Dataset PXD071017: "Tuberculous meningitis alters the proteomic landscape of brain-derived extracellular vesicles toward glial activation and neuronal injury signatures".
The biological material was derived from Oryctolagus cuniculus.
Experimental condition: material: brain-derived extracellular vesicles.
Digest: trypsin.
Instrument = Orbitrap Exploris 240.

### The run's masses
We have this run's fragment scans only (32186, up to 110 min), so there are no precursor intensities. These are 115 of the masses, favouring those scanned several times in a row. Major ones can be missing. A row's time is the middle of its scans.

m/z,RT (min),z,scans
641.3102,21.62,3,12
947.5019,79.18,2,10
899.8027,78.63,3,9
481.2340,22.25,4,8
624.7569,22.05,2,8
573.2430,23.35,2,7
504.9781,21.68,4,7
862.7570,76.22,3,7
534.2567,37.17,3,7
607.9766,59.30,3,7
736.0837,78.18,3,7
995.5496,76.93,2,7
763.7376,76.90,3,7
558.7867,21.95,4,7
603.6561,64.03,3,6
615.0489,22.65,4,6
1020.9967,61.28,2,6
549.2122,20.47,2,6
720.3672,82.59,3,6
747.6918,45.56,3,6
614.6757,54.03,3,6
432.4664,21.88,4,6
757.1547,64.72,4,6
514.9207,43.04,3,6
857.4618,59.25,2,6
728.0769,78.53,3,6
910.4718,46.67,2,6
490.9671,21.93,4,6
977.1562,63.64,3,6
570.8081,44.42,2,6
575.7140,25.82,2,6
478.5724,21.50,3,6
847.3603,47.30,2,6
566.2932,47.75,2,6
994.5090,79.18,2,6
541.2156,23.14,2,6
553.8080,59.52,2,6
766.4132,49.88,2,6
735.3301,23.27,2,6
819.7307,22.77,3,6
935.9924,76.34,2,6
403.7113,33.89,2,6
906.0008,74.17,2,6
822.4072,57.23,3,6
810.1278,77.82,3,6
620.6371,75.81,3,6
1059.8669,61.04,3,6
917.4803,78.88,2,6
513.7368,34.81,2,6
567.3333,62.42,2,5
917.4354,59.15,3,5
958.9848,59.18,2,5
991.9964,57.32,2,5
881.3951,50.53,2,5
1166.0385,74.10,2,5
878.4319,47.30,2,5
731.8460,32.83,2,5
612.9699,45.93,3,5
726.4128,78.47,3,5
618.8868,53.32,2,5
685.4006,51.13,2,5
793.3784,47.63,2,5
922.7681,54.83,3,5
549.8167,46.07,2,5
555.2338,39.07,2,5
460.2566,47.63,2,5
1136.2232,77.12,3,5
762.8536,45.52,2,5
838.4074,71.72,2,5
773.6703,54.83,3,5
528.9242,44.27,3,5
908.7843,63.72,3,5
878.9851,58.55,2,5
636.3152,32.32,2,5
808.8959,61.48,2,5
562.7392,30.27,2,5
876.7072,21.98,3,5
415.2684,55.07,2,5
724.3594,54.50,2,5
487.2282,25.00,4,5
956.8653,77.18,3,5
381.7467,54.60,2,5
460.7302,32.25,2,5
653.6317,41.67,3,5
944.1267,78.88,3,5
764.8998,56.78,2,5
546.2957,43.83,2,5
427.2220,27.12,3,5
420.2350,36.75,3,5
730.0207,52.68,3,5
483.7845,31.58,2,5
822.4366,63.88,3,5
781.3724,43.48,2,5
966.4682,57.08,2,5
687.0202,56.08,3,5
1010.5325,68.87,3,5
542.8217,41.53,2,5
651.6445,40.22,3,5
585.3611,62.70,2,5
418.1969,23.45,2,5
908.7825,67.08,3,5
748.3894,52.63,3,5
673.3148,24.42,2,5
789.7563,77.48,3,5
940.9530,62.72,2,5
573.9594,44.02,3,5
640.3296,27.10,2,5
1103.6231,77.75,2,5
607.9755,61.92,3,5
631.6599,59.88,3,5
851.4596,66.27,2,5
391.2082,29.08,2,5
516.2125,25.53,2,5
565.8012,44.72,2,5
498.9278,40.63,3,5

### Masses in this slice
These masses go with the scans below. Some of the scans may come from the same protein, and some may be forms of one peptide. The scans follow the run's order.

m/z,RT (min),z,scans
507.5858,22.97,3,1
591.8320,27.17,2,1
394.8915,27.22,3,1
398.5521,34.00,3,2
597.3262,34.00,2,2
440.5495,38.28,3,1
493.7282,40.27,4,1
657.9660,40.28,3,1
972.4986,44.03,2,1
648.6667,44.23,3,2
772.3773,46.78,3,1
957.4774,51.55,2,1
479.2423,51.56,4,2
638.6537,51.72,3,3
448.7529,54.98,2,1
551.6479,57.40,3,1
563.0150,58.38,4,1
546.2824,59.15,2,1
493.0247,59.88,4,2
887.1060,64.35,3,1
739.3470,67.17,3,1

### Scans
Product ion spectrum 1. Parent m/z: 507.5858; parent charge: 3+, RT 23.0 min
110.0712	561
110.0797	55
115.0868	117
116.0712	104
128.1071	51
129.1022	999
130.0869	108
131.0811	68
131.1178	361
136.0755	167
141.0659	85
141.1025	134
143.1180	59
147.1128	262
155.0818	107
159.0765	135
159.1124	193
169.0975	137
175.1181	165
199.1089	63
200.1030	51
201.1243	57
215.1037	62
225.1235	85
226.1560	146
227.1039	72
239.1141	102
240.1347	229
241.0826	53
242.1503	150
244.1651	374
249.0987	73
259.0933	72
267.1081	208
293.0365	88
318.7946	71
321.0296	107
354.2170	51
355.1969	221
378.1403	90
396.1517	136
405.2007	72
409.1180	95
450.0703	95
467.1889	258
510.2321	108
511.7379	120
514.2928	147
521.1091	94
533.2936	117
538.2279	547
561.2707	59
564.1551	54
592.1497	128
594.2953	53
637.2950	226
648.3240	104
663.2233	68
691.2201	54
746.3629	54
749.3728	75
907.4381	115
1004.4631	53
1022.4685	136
Leading candidate: LQASVDGTTDKKEE - probable
Source protein: B-cell receptor-associated protein (BCAP31, G1TER3)
Peak identities:
- 405.2007: y3
- 533.2936: y4
- 648.3240: y5
- 749.3728: y6
- 907.4381: y8
- 1022.4685: y9
- 511.7379: y9++
- 561.2707: y10++
- 242.1503: b2
- 259.0933: y2-H2O
- 1004.4631: y9-H2O
- 225.1235: b2-NH3

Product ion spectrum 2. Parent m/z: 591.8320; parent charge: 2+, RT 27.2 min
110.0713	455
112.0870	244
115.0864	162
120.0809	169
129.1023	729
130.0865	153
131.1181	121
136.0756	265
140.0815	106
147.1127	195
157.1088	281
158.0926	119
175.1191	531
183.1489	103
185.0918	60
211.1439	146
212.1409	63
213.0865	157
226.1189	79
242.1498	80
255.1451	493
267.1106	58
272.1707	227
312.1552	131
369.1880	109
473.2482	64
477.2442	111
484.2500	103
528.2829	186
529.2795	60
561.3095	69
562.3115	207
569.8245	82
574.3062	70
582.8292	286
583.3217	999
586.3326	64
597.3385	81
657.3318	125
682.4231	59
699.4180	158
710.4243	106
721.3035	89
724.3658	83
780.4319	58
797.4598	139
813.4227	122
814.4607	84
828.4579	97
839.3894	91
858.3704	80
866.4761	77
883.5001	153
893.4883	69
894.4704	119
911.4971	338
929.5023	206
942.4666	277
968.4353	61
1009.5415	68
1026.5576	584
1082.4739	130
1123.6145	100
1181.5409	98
Leading candidate: RPTELLSNPR - secure
Source protein: Calpain-1 catalytic subunit (CAPN1, G1SJ23)
Peak identities:
- 175.1191: y1
- 272.1707: y2
- 473.2482: y4
- 586.3326: y5
- 699.4180: y6
- 828.4579: y7
- 929.5023: y8
- 1026.5576: y9
- 484.2500: b4
- 597.3385: b5
- 710.4243: b6
- 797.4598: b7
- 911.4971: b8
- 157.1088: y1-H2O
- 158.0926: y1-NH3
- 255.1451: y2-NH3
- 369.1880: y3-NH3
- 1009.5415: y9-NH3
- 780.4319: b7-NH3
- 893.4883: b8-H2O
- 894.4704: b8-NH3
- 682.4231: a6
- 883.5001: a8
- 582.8292: precursor-H2O++
- 583.3217: precursor-NH3++
- 112.0870: imm. R-NH3

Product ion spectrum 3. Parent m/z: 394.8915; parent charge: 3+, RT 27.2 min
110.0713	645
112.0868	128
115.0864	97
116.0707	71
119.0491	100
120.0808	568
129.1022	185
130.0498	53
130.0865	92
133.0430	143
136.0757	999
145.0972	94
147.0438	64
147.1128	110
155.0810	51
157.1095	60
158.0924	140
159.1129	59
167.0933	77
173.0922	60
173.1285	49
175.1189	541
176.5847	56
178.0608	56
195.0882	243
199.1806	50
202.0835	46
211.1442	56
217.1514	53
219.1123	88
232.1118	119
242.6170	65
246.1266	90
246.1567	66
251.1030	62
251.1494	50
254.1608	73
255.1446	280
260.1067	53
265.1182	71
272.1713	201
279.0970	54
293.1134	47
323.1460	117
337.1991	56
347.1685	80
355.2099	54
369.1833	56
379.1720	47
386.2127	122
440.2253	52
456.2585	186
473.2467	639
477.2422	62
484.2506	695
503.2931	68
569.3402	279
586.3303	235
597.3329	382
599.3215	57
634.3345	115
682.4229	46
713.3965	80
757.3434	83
The same neutral mass as scan 2, at another charge and at about the same time. Recurring here: that scan's b4, b5, y1, y2, y4 and y5.
Leading candidate: RPTELLSNPR - secure
Source protein: Calpain-1 catalytic subunit (CAPN1, G1SJ23)
Peak identities:
- 175.1189: y1
- 272.1713: y2
- 386.2127: y3
- 473.2467: y4
- 586.3303: y5
- 254.1608: b2
- 355.2099: b3
- 484.2506: b4
- 597.3329: b5
- 157.1095: y1-H2O
- 158.0924: y1-NH3
- 255.1446: y2-NH3
- 369.1833: y3-NH3
- 337.1991: b3-H2O
- 456.2585: a4
- 569.3402: a5
- 112.0868: imm. R-NH3

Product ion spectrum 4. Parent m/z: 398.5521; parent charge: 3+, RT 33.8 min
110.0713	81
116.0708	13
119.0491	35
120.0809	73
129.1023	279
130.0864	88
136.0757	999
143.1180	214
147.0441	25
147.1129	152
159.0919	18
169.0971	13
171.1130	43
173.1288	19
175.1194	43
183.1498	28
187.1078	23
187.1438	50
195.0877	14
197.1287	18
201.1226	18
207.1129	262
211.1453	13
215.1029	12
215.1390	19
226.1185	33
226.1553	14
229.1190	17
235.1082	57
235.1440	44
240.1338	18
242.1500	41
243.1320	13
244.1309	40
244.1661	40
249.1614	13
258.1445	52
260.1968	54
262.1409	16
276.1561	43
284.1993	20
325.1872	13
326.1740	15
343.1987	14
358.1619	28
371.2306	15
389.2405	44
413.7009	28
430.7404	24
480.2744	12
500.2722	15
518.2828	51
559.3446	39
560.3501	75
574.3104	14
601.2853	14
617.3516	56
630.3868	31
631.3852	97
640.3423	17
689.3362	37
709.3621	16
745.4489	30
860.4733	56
Leading candidate: AYVDKVEELK - secure
Source protein: Acyl-CoA-binding protein (DBI, Q8WN94)
Peak identities:
- 147.1129: y1
- 260.1968: y2
- 389.2405: y3
- 518.2828: y4
- 617.3516: y5
- 745.4489: y6
- 860.4733: y7
- 430.7404: y7++
- 480.2744: y8++
- 235.1082: b2
- 129.1023: y1-H2O
- 130.0864: y1-NH3
- 371.2306: y3-H2O
- 500.2722: y4-H2O
- 207.1129: a2
- 187.1078: int(VD-CO)
- 201.1226: int(VE-CO)
- 215.1029: int(VD)
- 215.1390: int(EL-CO)
- 229.1190: int(VE)
- 243.1320: int(EL)
- 244.1309: int(DK)
- 343.1987: int(VDK)
- 358.1619: int(VEE)
- 136.0757: imm. Y

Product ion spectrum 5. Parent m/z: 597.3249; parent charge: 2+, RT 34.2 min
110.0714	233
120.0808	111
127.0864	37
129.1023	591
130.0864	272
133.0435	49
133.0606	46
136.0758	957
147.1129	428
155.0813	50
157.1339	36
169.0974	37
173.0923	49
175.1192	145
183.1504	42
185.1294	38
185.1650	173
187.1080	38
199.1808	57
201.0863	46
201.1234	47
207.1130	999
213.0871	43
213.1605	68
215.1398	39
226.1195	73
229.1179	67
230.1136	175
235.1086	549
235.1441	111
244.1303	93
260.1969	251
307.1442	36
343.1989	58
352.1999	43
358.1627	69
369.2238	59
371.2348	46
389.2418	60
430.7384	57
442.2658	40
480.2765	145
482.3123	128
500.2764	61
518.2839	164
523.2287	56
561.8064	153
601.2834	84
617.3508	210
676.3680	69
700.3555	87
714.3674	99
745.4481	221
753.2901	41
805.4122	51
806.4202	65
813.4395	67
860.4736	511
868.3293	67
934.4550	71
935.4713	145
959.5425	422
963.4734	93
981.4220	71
Same neutral mass as scan 4, in a different charge state and at about the same time. Recurring here: that scan's y2, y3, y4, y5, y6, y7, y7++ and y8++.
Leading candidate: AYVDKVEELK - secure
Source protein: Acyl-CoA-binding protein (DBI, Q8WN94)
Peak identities:
- 147.1129: y1
- 260.1969: y2
- 389.2418: y3
- 518.2839: y4
- 617.3508: y5
- 745.4481: y6
- 860.4736: y7
- 430.7384: y7++
- 959.5425: y8
- 480.2765: y8++
- 561.8064: y9++
- 235.1086: b2
- 676.3680: b6
- 805.4122: b7
- 934.4550: b8
- 129.1023: y1-H2O
- 130.0864: y1-NH3
- 500.2764: y4-H2O
- 207.1130: a2
- 201.1234: int(VE-CO)
- 229.1179: int(VE)
- 244.1303: int(DK)
- 343.1989: int(VDK)
- 358.1627: int(VEE)
- 442.2658: int(VDKV)
- 136.0758: imm. Y

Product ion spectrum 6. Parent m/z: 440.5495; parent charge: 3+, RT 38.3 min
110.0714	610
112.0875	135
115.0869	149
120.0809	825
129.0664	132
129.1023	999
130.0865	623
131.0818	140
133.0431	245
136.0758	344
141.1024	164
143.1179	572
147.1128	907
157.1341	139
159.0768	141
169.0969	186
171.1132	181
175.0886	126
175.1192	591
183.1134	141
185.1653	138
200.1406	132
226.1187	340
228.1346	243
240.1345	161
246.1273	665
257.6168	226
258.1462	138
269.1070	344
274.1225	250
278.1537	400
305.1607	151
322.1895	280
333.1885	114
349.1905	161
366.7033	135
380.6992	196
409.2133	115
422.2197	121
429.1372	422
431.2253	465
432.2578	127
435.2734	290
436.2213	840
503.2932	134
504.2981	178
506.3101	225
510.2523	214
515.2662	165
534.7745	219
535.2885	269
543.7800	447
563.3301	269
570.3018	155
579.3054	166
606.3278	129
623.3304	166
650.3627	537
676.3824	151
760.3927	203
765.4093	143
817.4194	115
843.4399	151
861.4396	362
Leading candidate: MHC[+57.0215]LQSGALFR - secure
Source protein: Calpain-1 catalytic subunit (CAPN1, G1SJ23)
Peak identities:
- 175.1192: y1
- 322.1895: y2
- 435.2734: y3
- 506.3101: y4
- 563.3301: y5
- 650.3627: y6
- 269.1070: b2
- 429.1372: b3
- 305.1607: y2-NH3
- 110.0714: imm. H
- 112.0875: imm. R-NH3
- 120.0809: imm. F
- 133.0431: imm. C(cam)
Likely co-fragmented peptide: C[+57.0215]IVHIHTPAGAAVSAMK [z=4] - y1 147.1128, b2 274.1225, y2 278.1537, y3 349.1905, y4 436.2213, b4 510.2523, y5 535.2885, y6 606.3278, b5 623.3304, b6 760.3927, b7 861.4396

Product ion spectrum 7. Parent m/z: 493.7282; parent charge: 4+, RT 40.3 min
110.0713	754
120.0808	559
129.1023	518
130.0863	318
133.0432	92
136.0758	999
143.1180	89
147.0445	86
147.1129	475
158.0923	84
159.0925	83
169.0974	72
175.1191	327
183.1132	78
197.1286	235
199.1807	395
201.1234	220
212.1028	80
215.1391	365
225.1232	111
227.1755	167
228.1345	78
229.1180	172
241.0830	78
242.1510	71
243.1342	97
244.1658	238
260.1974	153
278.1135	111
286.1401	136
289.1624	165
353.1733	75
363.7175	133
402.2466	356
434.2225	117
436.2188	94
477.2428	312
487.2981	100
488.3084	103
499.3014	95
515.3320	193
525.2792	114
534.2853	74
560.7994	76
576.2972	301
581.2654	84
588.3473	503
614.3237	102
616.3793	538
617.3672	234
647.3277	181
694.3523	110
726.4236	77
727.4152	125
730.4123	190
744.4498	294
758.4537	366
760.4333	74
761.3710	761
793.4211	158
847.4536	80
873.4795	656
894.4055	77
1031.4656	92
Leading candidate: YNNPAMLHHMDQEMLK - probable
Source protein: COP9 signalosome complex subunit 3 (COPS3, U3KMS5)
Peak identities:
- 147.1129: y1
- 260.1974: y2
- 894.4055: y7
- 1031.4656: y8
- 278.1135: b2
- 129.1023: y1-H2O
- 130.0863: y1-NH3
- 110.0713: imm. H
- 136.0758: imm. Y
Likely co-fragmented peptide: IDGITIQAR [z=2] - y1 175.1191, b2 229.1180, b3 286.1401, y4 487.2981, y5 588.3473, y7 758.4537, y8 873.4795

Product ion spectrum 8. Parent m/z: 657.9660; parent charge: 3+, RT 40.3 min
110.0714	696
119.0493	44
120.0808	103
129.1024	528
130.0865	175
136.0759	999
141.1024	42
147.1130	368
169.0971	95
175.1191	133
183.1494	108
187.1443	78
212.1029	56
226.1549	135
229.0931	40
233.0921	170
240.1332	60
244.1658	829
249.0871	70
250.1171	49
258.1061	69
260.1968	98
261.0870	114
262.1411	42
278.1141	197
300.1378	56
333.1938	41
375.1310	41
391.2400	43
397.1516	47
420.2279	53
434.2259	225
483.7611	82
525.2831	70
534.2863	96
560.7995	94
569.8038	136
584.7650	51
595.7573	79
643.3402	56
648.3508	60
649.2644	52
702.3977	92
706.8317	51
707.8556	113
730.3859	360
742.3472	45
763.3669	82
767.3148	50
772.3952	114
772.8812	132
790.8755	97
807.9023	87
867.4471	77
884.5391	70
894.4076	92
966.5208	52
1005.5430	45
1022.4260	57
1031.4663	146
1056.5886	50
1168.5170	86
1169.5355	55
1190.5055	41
The same neutral mass as scan 7, at another charge and at about the same time. Recurring here: scan 7's b2, y1, y2, y7 and y8.
Leading candidate: YNNPAMLHHMDQEMLK - secure
Source protein: COP9 signalosome complex subunit 3 (COPS3, U3KMS5)
Peak identities:
- 147.1130: y1
- 260.1968: y2
- 391.2400: y3
- 763.3669: y6
- 894.4076: y7
- 1031.4663: y8
- 1168.5170: y9
- 584.7650: y9++
- 706.8317: y11++
- 742.3472: y12++
- 790.8755: y13++
- 278.1141: b2
- 129.1024: y1-H2O
- 130.0865: y1-NH3
- 261.0870: b2-NH3
- 375.1310: b3-NH3
- 250.1171: a2
- 141.1024: int(PA-CO)
- 169.0971: int(PA)
- 212.1029: int(NP)
- 229.0931: int(NN)
- 300.1378: int(PAM)
- 110.0714: imm. H
- 136.0759: imm. Y

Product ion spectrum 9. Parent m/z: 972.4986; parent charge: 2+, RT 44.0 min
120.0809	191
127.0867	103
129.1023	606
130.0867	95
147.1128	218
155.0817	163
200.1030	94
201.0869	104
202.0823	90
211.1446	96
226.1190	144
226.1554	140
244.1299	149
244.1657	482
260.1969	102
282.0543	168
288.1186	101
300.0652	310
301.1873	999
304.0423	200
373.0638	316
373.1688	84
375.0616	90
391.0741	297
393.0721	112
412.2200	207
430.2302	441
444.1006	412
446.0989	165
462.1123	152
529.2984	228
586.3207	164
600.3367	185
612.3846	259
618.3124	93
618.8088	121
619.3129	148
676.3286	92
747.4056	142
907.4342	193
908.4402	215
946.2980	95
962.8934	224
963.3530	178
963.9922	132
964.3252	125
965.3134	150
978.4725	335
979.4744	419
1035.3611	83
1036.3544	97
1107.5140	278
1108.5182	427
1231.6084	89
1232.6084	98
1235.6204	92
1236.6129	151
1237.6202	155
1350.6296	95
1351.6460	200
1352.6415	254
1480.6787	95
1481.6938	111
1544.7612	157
Leading candidate: QATVGDVNTERPGMLDLK - uncertain
Source protein: Acyl-CoA-binding protein (DBI, Q8WN94), if the peptide is right
Peak identities:
- 147.1128: y1
- 260.1969: y2
- 1544.7612: y14
- 200.1030: b2
- 129.1023: y1-H2O
- 130.0867: y1-NH3
- 963.9922: precursor-NH3++

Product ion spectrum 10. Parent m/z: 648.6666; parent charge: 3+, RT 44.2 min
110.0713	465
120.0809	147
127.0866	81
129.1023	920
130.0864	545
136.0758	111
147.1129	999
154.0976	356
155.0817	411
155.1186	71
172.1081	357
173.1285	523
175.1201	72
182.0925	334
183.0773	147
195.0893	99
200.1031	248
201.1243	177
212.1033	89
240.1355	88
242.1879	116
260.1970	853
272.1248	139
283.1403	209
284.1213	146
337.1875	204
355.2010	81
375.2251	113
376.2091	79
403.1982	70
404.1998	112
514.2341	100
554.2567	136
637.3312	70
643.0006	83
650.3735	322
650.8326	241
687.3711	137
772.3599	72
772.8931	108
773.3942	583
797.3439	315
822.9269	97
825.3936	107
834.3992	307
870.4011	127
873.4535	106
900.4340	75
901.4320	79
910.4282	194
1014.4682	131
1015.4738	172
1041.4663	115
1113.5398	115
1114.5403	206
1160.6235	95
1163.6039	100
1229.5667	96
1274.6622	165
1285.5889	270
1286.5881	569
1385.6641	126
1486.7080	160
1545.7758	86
Leading candidate: QATVGDVNTERPGMLDLK - probable
Source protein: Acyl-CoA-binding protein (DBI, Q8WN94)
Peak identities:
- 147.1129: y1
- 260.1970: y2
- 375.2251: y3
- 637.3312: y11++
- 772.8931: y14++
- 200.1031: b2
- 1015.4738: b10
- 129.1023: y1-H2O
- 130.0864: y1-NH3
- 242.1879: y2-H2O
- 182.0925: b2-H2O
- 183.0773: b2-NH3
- 283.1403: b3-H2O
- 284.1213: b3-NH3
- 554.2567: b6-H2O
- 834.3992: b16-NH3++
- 172.1081: a2
- 643.0006: precursor-NH3+++
- 272.1248: int(VGD)
- 514.2341: int(PGMLD)

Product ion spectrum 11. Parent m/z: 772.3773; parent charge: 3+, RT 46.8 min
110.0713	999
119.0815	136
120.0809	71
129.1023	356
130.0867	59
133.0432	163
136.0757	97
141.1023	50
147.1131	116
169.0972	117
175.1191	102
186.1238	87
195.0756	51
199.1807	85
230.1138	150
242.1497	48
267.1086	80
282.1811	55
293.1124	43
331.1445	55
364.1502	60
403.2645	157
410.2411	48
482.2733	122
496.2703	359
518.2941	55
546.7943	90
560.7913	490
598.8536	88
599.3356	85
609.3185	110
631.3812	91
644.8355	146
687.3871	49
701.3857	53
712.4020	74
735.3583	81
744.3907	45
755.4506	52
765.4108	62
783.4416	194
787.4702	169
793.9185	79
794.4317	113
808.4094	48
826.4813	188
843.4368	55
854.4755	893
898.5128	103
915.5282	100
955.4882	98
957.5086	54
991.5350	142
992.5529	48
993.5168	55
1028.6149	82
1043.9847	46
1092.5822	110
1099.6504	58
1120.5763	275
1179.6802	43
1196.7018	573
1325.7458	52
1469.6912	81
Leading candidate: LGC[+57.0215]PGFTLPEC[+57.0215]KPNPVEGGASK - uncertain
Source protein: Glutamate--cysteine ligase (GCLC, A0A5F9DDZ2), if the peptide is right
Peak identities:
- 147.1131: y1
- 744.3907: y8
- 955.4882: y10
- 735.3583: y14++
- 331.1445: b3
- 129.1023: y1-H2O
- 130.0867: y1-NH3
- 120.0809: imm. F
- 133.0432: imm. C(cam)
Likely co-fragmented peptide: RLEAELAAHEPAIQGVLDAGKK [z=3] - y4 403.2645, y5 518.2941, y6 631.3812, b6 712.4020, b7 783.4416, y8 787.4702, b8 854.4755, y9 915.5282, b9 991.5350, y10 1028.6149, y11 1099.6504, b10 1120.5763, y12 1196.7018, y13 1325.7458

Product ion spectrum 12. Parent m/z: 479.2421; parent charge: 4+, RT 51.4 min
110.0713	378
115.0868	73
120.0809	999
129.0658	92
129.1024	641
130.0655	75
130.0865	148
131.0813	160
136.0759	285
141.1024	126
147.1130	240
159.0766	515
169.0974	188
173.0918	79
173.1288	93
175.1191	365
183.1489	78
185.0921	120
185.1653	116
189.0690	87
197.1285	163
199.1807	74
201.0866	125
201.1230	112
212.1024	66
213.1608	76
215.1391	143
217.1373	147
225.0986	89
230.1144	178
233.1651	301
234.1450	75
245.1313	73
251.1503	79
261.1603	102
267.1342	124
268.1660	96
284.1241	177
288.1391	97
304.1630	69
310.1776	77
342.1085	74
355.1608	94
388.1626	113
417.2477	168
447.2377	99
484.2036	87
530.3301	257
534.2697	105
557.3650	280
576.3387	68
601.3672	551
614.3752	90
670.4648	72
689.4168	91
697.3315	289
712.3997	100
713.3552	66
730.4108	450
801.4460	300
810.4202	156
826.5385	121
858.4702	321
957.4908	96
Leading candidate: TKPADAEMLFIYSHYK - secure
Source protein: Acyl-CoA-binding protein (DBI, Q8WN94)
Peak identities:
- 147.1130: y1
- 310.1776: y2
- 447.2377: y3
- 534.2697: y4
- 697.3315: y5
- 810.4202: y6
- 957.4908: y7
- 713.3552: b7
- 129.1024: y1-H2O
- 130.0865: y1-NH3
- 284.1241: int(PAD)
- 355.1608: int(PADA)
- 388.1626: int(YSH)
- 484.2036: int(PADAE)
- 110.0713: imm. H
- 120.0809: imm. F
- 136.0759: imm. Y

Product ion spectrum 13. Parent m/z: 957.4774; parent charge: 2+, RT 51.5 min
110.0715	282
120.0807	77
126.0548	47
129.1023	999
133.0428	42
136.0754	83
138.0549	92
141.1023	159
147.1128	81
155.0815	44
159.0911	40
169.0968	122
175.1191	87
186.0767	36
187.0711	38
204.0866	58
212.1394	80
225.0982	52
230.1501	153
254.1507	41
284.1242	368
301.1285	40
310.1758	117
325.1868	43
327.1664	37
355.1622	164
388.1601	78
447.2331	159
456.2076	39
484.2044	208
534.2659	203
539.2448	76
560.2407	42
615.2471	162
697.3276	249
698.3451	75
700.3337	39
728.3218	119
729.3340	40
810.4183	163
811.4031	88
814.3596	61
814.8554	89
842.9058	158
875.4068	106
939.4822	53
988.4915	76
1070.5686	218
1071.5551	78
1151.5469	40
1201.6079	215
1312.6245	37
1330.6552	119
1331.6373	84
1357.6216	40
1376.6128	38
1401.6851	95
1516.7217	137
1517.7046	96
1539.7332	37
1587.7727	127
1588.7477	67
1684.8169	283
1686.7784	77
The same neutral mass as scan 12, in a different charge state and at about the same time. Recurring here: that scan's y1, y2, y3, y4, y5 and y6.
Leading candidate: TKPADAEMLFIYSHYK - secure
Source protein: Acyl-CoA-binding protein (DBI, Q8WN94)
Peak identities:
- 147.1128: y1
- 310.1758: y2
- 447.2331: y3
- 534.2659: y4
- 697.3276: y5
- 810.4183: y6
- 1070.5686: y8
- 1201.6079: y9
- 1330.6552: y10
- 1401.6851: y11
- 1516.7217: y12
- 1587.7727: y13
- 1684.8169: y14
- 842.9058: y14++
- 230.1501: b2
- 129.1023: y1-H2O
- 939.4822: y7-H2O
- 1312.6245: y10-H2O
- 212.1394: b2-H2O
- 875.4068: b15-H2O++
- 141.1023: int(PA-CO)
- 169.0968: int(PA)
- 187.0711: int(AD)
- 225.0982: int(SH)
- 284.1242: int(PAD)
- 301.1285: int(HY)
- 355.1622: int(PADA)
- 388.1601: int(YSH)
- 484.2044: int(PADAE)
- 615.2471: int(PADAEM)
- 110.0715: imm. H
- 120.0807: imm. F
- 136.0754: imm. Y

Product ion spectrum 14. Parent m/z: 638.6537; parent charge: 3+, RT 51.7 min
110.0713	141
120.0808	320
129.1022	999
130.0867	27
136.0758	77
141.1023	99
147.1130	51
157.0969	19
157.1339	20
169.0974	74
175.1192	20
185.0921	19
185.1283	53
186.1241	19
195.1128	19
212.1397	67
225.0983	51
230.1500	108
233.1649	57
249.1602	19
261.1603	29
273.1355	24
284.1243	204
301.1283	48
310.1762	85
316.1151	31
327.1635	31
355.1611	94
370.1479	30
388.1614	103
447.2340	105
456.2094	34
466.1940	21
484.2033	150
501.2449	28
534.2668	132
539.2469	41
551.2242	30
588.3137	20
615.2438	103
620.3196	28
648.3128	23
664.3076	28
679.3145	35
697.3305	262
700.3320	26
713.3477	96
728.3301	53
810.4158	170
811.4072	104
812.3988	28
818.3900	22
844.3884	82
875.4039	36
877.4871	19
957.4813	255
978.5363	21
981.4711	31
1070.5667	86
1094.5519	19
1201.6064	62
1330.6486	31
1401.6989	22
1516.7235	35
The same neutral mass as scan 12, at another charge and at about the same time. The peaks in common include scan 12's b7, y1, y2, y3, y4, y5 and y6.
Leading candidate: TKPADAEMLFIYSHYK - secure
Source protein: Acyl-CoA-binding protein (DBI, Q8WN94)
Peak identities:
- 147.1130: y1
- 310.1762: y2
- 447.2340: y3
- 534.2668: y4
- 697.3305: y5
- 810.4158: y6
- 1070.5667: y8
- 1201.6064: y9
- 1330.6486: y10
- 1401.6989: y11
- 1516.7235: y12
- 230.1500: b2
- 713.3477: b7
- 844.3884: b8
- 129.1022: y1-H2O
- 130.0867: y1-NH3
- 679.3145: y5-H2O
- 212.1397: b2-H2O
- 957.4813: precursor++
- 141.1023: int(PA-CO)
- 169.0974: int(PA)
- 225.0983: int(SH)
- 233.1649: int(LF-CO)
- 261.1603: int(LF)
- 273.1355: int(HY-CO)
- 284.1243: int(PAD)
- 301.1283: int(HY)
- 316.1151: int(DAE)
- 355.1611: int(PADA)
- 370.1479: int(YSH-H2O)
- 388.1614: int(YSH)
- 484.2033: int(PADAE)
- 501.2449: int(IYSH)
- 551.2242: int(YSHY)
- 615.2438: int(PADAEM)
- 110.0713: imm. H
- 120.0808: imm. F
- 136.0758: imm. Y

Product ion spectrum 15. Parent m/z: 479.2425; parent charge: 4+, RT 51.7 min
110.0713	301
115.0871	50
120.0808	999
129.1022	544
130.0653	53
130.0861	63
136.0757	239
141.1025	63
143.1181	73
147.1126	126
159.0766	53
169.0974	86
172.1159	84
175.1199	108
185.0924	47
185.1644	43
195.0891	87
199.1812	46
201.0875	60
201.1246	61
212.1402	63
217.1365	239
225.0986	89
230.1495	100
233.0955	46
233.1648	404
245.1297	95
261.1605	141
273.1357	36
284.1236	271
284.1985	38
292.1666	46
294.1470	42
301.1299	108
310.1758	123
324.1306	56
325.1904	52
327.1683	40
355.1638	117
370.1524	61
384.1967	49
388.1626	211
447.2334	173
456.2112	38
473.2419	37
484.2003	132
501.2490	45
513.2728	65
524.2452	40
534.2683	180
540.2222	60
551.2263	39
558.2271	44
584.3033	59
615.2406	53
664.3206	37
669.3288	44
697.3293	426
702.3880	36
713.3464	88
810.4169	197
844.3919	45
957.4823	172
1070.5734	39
The same neutral mass as scan 13, in a different charge state and at about the same time. The peaks in common include scan 13's b2, y1, y2, y3, y4, y5, y6 and y8.
Leading candidate: TKPADAEMLFIYSHYK - secure
Source protein: Acyl-CoA-binding protein (DBI, Q8WN94)
Peak identities:
- 147.1126: y1
- 310.1758: y2
- 447.2334: y3
- 534.2683: y4
- 697.3293: y5
- 810.4169: y6
- 1070.5734: y8
- 230.1495: b2
- 513.2728: b5
- 584.3033: b6
- 713.3464: b7
- 844.3919: b8
- 957.4823: b9
- 129.1022: y1-H2O
- 130.0861: y1-NH3
- 292.1666: y2-H2O
- 212.1402: b2-H2O
- 141.1025: int(PA-CO)
- 169.0974: int(PA)
- 201.0875: int(AE)
- 217.1365: int(ML-CO)
- 225.0986: int(SH)
- 233.1648: int(LF-CO)
- 245.1297: int(ML)
- 261.1605: int(LF)
- 273.1357: int(HY-CO)
- 284.1236: int(PAD)
- 301.1299: int(HY)
- 355.1638: int(PADA)
- 370.1524: int(YSH-H2O)
- 388.1626: int(YSH)
- 484.2003: int(PADAE)
- 501.2490: int(IYSH)
- 551.2263: int(YSHY)
- 615.2406: int(PADAEM)
- 110.0713: imm. H
- 120.0808: imm. F
- 136.0757: imm. Y

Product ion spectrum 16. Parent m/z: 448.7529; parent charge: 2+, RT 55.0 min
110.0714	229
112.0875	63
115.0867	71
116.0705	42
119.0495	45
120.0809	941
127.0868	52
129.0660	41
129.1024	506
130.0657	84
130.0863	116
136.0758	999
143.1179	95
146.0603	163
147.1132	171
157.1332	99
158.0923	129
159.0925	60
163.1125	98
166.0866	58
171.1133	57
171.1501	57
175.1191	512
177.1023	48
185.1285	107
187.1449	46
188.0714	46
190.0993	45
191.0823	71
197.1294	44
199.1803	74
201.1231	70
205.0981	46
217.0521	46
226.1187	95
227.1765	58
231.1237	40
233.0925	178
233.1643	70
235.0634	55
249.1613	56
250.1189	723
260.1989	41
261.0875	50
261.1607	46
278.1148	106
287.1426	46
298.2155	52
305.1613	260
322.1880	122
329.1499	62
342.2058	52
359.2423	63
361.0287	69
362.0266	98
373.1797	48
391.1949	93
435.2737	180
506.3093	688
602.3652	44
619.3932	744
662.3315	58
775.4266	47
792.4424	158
Leading candidate: NYLAIFR - secure
Source protein: Calpain-1 catalytic subunit (CAPN1, G1SJ23)
Peak identities:
- 175.1191: y1
- 322.1880: y2
- 435.2737: y3
- 506.3093: y4
- 619.3932: y5
- 278.1148: b2
- 391.1949: b3
- 158.0923: y1-NH3
- 305.1613: y2-NH3
- 602.3652: y5-NH3
- 261.0875: b2-NH3
- 250.1189: a2
- 157.1332: int(LA-CO)
- 185.1285: int(LA)
- 233.1643: int(IF-CO)
- 261.1607: int(IF)
- 298.2155: int(LAI)
- 112.0875: imm. R-NH3
- 120.0809: imm. F
- 136.0758: imm. Y

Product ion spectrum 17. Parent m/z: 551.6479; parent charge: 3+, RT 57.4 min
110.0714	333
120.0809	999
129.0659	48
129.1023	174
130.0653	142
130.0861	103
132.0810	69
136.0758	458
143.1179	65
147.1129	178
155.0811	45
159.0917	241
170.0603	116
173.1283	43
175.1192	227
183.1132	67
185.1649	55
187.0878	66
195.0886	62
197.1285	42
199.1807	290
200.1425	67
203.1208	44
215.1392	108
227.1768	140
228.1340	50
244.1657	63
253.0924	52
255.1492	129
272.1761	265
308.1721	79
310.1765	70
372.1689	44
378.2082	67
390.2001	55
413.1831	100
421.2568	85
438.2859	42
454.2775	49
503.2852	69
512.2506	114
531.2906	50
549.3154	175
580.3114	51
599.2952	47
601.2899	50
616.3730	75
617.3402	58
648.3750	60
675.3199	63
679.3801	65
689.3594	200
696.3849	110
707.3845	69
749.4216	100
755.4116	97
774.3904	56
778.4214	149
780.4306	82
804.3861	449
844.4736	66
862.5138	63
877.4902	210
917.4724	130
Leading candidate: HGILQFLNIYHAVK - secure
Source protein: Glutamate--cysteine ligase (GCLC, A0A5F9DDZ2)
Peak identities:
- 147.1129: y1
- 454.2775: y4
- 617.3402: y5
- 844.4736: y7
- 195.0886: b2
- 308.1721: b3
- 421.2568: b4
- 549.3154: b5
- 696.3849: b6
- 129.1023: y1-H2O
- 130.0861: y1-NH3
- 372.1689: int(YHA)
- 110.0714: imm. H
- 120.0809: imm. F
- 136.0758: imm. Y

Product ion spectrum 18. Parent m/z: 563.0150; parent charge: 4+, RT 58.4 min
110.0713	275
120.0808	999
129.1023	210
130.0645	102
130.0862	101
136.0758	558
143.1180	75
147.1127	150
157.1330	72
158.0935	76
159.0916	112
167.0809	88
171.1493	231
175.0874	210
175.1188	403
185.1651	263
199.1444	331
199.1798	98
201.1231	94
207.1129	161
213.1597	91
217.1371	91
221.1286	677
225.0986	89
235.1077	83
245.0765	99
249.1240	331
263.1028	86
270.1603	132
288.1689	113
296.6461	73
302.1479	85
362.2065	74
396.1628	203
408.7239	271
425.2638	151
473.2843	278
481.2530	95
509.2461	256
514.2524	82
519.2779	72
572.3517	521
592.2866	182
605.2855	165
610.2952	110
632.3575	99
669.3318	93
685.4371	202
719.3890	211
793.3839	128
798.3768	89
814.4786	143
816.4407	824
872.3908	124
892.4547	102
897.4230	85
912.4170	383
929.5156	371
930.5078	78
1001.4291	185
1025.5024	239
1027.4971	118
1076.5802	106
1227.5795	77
Leading candidate: WGDEVEYMLVSFDHEHKK - uncertain
Source protein: Glutamate--cysteine ligase (GCLC, A0A5F9DDZ2), if the peptide is right
Peak identities:
- 147.1127: y1
- 793.3839: y6
- 1027.4971: y8
- 514.2524: y8++
- 129.1023: y1-H2O
- 130.0862: y1-NH3
- 110.0713: imm. H
- 120.0808: imm. F
- 136.0758: imm. Y
- 159.0916: imm. W

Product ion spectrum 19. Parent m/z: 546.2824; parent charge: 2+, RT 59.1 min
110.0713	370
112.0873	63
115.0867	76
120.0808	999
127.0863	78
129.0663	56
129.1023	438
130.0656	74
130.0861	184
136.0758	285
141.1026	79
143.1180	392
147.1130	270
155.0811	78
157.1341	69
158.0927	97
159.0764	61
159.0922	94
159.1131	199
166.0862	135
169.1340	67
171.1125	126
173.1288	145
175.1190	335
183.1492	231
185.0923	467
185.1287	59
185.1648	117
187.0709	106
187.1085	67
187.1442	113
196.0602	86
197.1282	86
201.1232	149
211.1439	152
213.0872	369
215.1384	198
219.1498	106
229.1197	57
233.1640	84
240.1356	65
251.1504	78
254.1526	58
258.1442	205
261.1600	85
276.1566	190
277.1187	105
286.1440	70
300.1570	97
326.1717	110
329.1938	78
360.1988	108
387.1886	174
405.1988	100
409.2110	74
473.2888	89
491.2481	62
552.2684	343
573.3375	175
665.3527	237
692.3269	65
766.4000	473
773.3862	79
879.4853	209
Leading candidate: DPLTLFEEK - secure
Source protein: Glutamate--cysteine ligase (GCLC, A0A5F9DDZ2)
Peak identities:
- 147.1130: y1
- 276.1566: y2
- 405.1988: y3
- 552.2684: y4
- 665.3527: y5
- 766.4000: y6
- 879.4853: y7
- 213.0872: b2
- 326.1717: b3
- 129.1023: y1-H2O
- 130.0861: y1-NH3
- 258.1442: y2-H2O
- 387.1886: y3-H2O
- 409.2110: b4-H2O
- 185.0923: a2
- 183.1492: int(PL-CO)
- 187.1442: int(LT-CO)
- 197.1282: int(LT-H2O)
- 211.1439: int(PL)
- 215.1384: int(LT)
- 233.1640: int(LF-CO)
- 261.1600: int(LF)
- 277.1187: int(FE)
- 491.2481: int(TLFE)
- 120.0808: imm. F

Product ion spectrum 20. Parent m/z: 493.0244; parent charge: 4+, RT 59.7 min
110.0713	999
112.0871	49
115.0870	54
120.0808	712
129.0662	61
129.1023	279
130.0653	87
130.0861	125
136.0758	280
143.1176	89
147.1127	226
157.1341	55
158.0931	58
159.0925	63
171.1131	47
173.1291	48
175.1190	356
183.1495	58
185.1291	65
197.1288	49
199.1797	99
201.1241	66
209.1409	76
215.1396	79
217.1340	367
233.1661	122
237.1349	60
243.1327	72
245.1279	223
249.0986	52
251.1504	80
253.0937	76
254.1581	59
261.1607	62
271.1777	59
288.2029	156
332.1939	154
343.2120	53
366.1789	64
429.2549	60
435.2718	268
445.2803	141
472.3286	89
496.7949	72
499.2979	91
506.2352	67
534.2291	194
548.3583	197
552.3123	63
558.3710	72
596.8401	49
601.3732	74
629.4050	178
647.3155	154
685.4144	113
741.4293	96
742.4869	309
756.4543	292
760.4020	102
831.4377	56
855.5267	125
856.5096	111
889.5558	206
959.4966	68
Leading candidate: EGIDHLLAQHVAHLFIR - secure
Source protein: Glutamate--cysteine ligase (GCLC, A0A5F9DDZ2)
Peak identities:
- 175.1190: y1
- 288.2029: y2
- 435.2718: y3
- 548.3583: y4
- 685.4144: y5
- 343.2120: y5++
- 756.4543: y6
- 855.5267: y7
- 496.7949: y8++
- 158.0931: y1-NH3
- 271.1777: y2-NH3
- 552.3123: y9-NH3++
- 534.2291: b5-H2O
- 647.3155: b6-H2O
- 760.4020: b7-H2O
- 831.4377: b8-H2O
- 959.4966: b9-H2O
- 143.1176: int(GI-CO)
- 157.1341: int(LA-CO)
- 171.1131: int(GI)
- 185.1291: int(LA)
- 209.1409: int(HV-CO)
- 233.1661: int(LF-CO)
- 237.1349: int(HV)
- 251.1504: int(HL)
- 253.0937: int(DH)
- 261.1607: int(LF)
- 366.1789: int(IDH)
- 110.0713: imm. H
- 112.0871: imm. R-NH3
- 120.0808: imm. F

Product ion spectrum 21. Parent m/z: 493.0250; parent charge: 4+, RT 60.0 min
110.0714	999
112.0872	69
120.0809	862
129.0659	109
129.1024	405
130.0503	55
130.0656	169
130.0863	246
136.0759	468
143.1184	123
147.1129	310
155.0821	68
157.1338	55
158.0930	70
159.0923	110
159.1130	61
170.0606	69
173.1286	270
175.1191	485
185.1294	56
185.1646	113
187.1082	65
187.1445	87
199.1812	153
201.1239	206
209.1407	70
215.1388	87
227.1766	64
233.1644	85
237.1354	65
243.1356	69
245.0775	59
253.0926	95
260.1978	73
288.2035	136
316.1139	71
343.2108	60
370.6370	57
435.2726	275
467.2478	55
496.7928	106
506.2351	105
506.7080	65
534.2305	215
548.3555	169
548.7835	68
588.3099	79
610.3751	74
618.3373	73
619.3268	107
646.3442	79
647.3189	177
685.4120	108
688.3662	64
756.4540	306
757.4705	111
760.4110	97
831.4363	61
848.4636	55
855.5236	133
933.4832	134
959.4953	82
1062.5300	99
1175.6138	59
Same precursor as scan 20 and at about the same time. Shared peaks include scan 20's y2, y3, y4, y5, y5++, y6, y7 and y8++.
Leading candidate: EGIDHLLAQHVAHLFIR - secure
Source protein: Glutamate--cysteine ligase (GCLC, A0A5F9DDZ2)
Peak identities:
- 175.1191: y1
- 288.2035: y2
- 435.2726: y3
- 548.3555: y4
- 685.4120: y5
- 343.2108: y5++
- 756.4540: y6
- 855.5236: y7
- 496.7928: y8++
- 158.0930: y1-NH3
- 534.2305: b5-H2O
- 647.3189: b6-H2O
- 831.4363: b8-H2O
- 959.4953: b9-H2O
- 548.7835: b10-H2O++
- 157.1338: int(LA-CO)
- 185.1294: int(LA)
- 199.1812: int(LL-CO)
- 209.1407: int(HV-CO)
- 227.1766: int(LL)
- 237.1354: int(HV)
- 253.0926: int(DH)
- 110.0714: imm. H
- 112.0872: imm. R-NH3
- 120.0809: imm. F

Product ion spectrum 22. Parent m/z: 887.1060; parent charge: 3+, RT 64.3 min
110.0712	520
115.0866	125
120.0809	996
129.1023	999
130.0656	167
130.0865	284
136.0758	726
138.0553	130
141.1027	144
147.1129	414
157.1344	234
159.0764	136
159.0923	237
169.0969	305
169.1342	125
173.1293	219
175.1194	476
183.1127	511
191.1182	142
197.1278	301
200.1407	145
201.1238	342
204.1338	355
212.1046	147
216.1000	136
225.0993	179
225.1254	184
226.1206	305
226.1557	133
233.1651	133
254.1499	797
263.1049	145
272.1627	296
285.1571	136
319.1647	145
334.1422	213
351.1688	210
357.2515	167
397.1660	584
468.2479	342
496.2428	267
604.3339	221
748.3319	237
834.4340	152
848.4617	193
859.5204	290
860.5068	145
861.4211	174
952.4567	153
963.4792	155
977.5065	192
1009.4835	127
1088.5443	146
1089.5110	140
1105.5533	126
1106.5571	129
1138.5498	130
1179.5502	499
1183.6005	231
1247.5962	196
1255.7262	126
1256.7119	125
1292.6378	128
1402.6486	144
Leading candidate: no reliable match

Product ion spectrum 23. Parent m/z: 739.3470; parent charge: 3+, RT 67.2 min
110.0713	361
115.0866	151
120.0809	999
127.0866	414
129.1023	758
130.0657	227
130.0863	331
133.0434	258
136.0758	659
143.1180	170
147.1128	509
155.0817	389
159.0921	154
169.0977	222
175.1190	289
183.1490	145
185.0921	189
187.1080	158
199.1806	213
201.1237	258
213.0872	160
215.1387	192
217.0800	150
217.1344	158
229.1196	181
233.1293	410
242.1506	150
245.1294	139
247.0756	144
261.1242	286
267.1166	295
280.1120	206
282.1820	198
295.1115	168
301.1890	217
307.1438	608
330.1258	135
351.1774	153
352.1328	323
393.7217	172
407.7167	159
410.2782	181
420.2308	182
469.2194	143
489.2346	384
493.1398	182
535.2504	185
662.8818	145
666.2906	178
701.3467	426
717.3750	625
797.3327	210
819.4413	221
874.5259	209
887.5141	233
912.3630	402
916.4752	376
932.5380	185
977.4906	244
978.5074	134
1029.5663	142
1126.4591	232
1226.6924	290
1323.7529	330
Leading candidate: C[+57.0215]FKPALPYLDVDMMDIC[+57.0215]K - secure
Source protein: COP9 signalosome complex subunit 3 (COPS3, U3KMS5)
Peak identities:
- 147.1128: y1
- 307.1438: y2
- 420.2308: y3
- 535.2504: y4
- 666.2906: y5
- 797.3327: y6
- 912.3630: y7
- 1126.4591: y9
- 717.3750: b6
- 407.7167: b7++
- 977.4906: b8
- 129.1023: y1-H2O
- 130.0863: y1-NH3
- 701.3467: b12-H2O++
- 133.0434: a1
- 280.1120: a2
- 282.1820: int(PAL)
- 410.2782: int(KPAL)
- 489.2346: int(PYLD)
- 493.1398: int(DMMD)
- 120.0809: imm. F
- 136.0758: imm. Y

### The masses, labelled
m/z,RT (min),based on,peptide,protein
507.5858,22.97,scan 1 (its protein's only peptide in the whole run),LQASVDGTTDKKEE,BCAP31 (rests on one peptide)
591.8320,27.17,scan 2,RPTELLSNPR,CAPN1
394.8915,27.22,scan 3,RPTELLSNPR,CAPN1
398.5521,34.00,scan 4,AYVDKVEELK,DBI
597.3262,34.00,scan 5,AYVDKVEELK,DBI
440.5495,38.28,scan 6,MHC[+57.0215]LQSGALFR,CAPN1
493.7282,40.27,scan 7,YNNPAMLHHMDQEMLK,COPS3
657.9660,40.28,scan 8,YNNPAMLHHMDQEMLK,COPS3
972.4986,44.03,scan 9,QATVGDVNTERPGMLDLK (uncertain),"DBI, if the peptide is right"
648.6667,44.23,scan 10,QATVGDVNTERPGMLDLK,DBI
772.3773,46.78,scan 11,LGC[+57.0215]PGFTLPEC[+57.0215]KPNPVEGGASK (uncertain),"GCLC, if the peptide is right"
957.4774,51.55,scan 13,TKPADAEMLFIYSHYK,DBI
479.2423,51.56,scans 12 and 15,TKPADAEMLFIYSHYK,DBI
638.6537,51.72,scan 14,TKPADAEMLFIYSHYK,DBI
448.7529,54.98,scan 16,NYLAIFR,CAPN1
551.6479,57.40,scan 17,HGILQFLNIYHAVK,GCLC
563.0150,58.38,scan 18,WGDEVEYMLVSFDHEHKK (uncertain),"GCLC, if the peptide is right"
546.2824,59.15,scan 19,DPLTLFEEK,GCLC
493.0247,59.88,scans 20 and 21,EGIDHLLAQHVAHLFIR,GCLC
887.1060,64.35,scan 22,not assigned,-
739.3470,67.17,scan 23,C[+57.0215]FKPALPYLDVDMMDIC[+57.0215]K,COPS3

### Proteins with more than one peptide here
- Scans 2, 3, 6 and 16: 3 peptides of Calpain-1 catalytic subunit (CAPN1, G1SJ23). These scans cover residues 47-57, 87-96 and 556-562 of its 651 residues.
- Scans 4, 5, 10, 12, 13, 14 and 15: 3 peptides of Acyl-CoA-binding protein (DBI, Q8WN94). These scans cover residues 18-51 and 73-82 of its 87 residues. Scan 9 may belong here too.
- Scans 7, 8 and 23: 2 peptides of COP9 signalosome complex subunit 3 (COPS3, U3KMS5). These scans cover residues 154-171 and 367-382 of its 423 residues.
- Scans 17, 19, 20 and 21: 3 peptides of Glutamate--cysteine ligase (GCLC, A0A5F9DDZ2). These scans cover residues 25-38 and 388-413 of its 664 residues. Scans 11 and 18 may belong here too.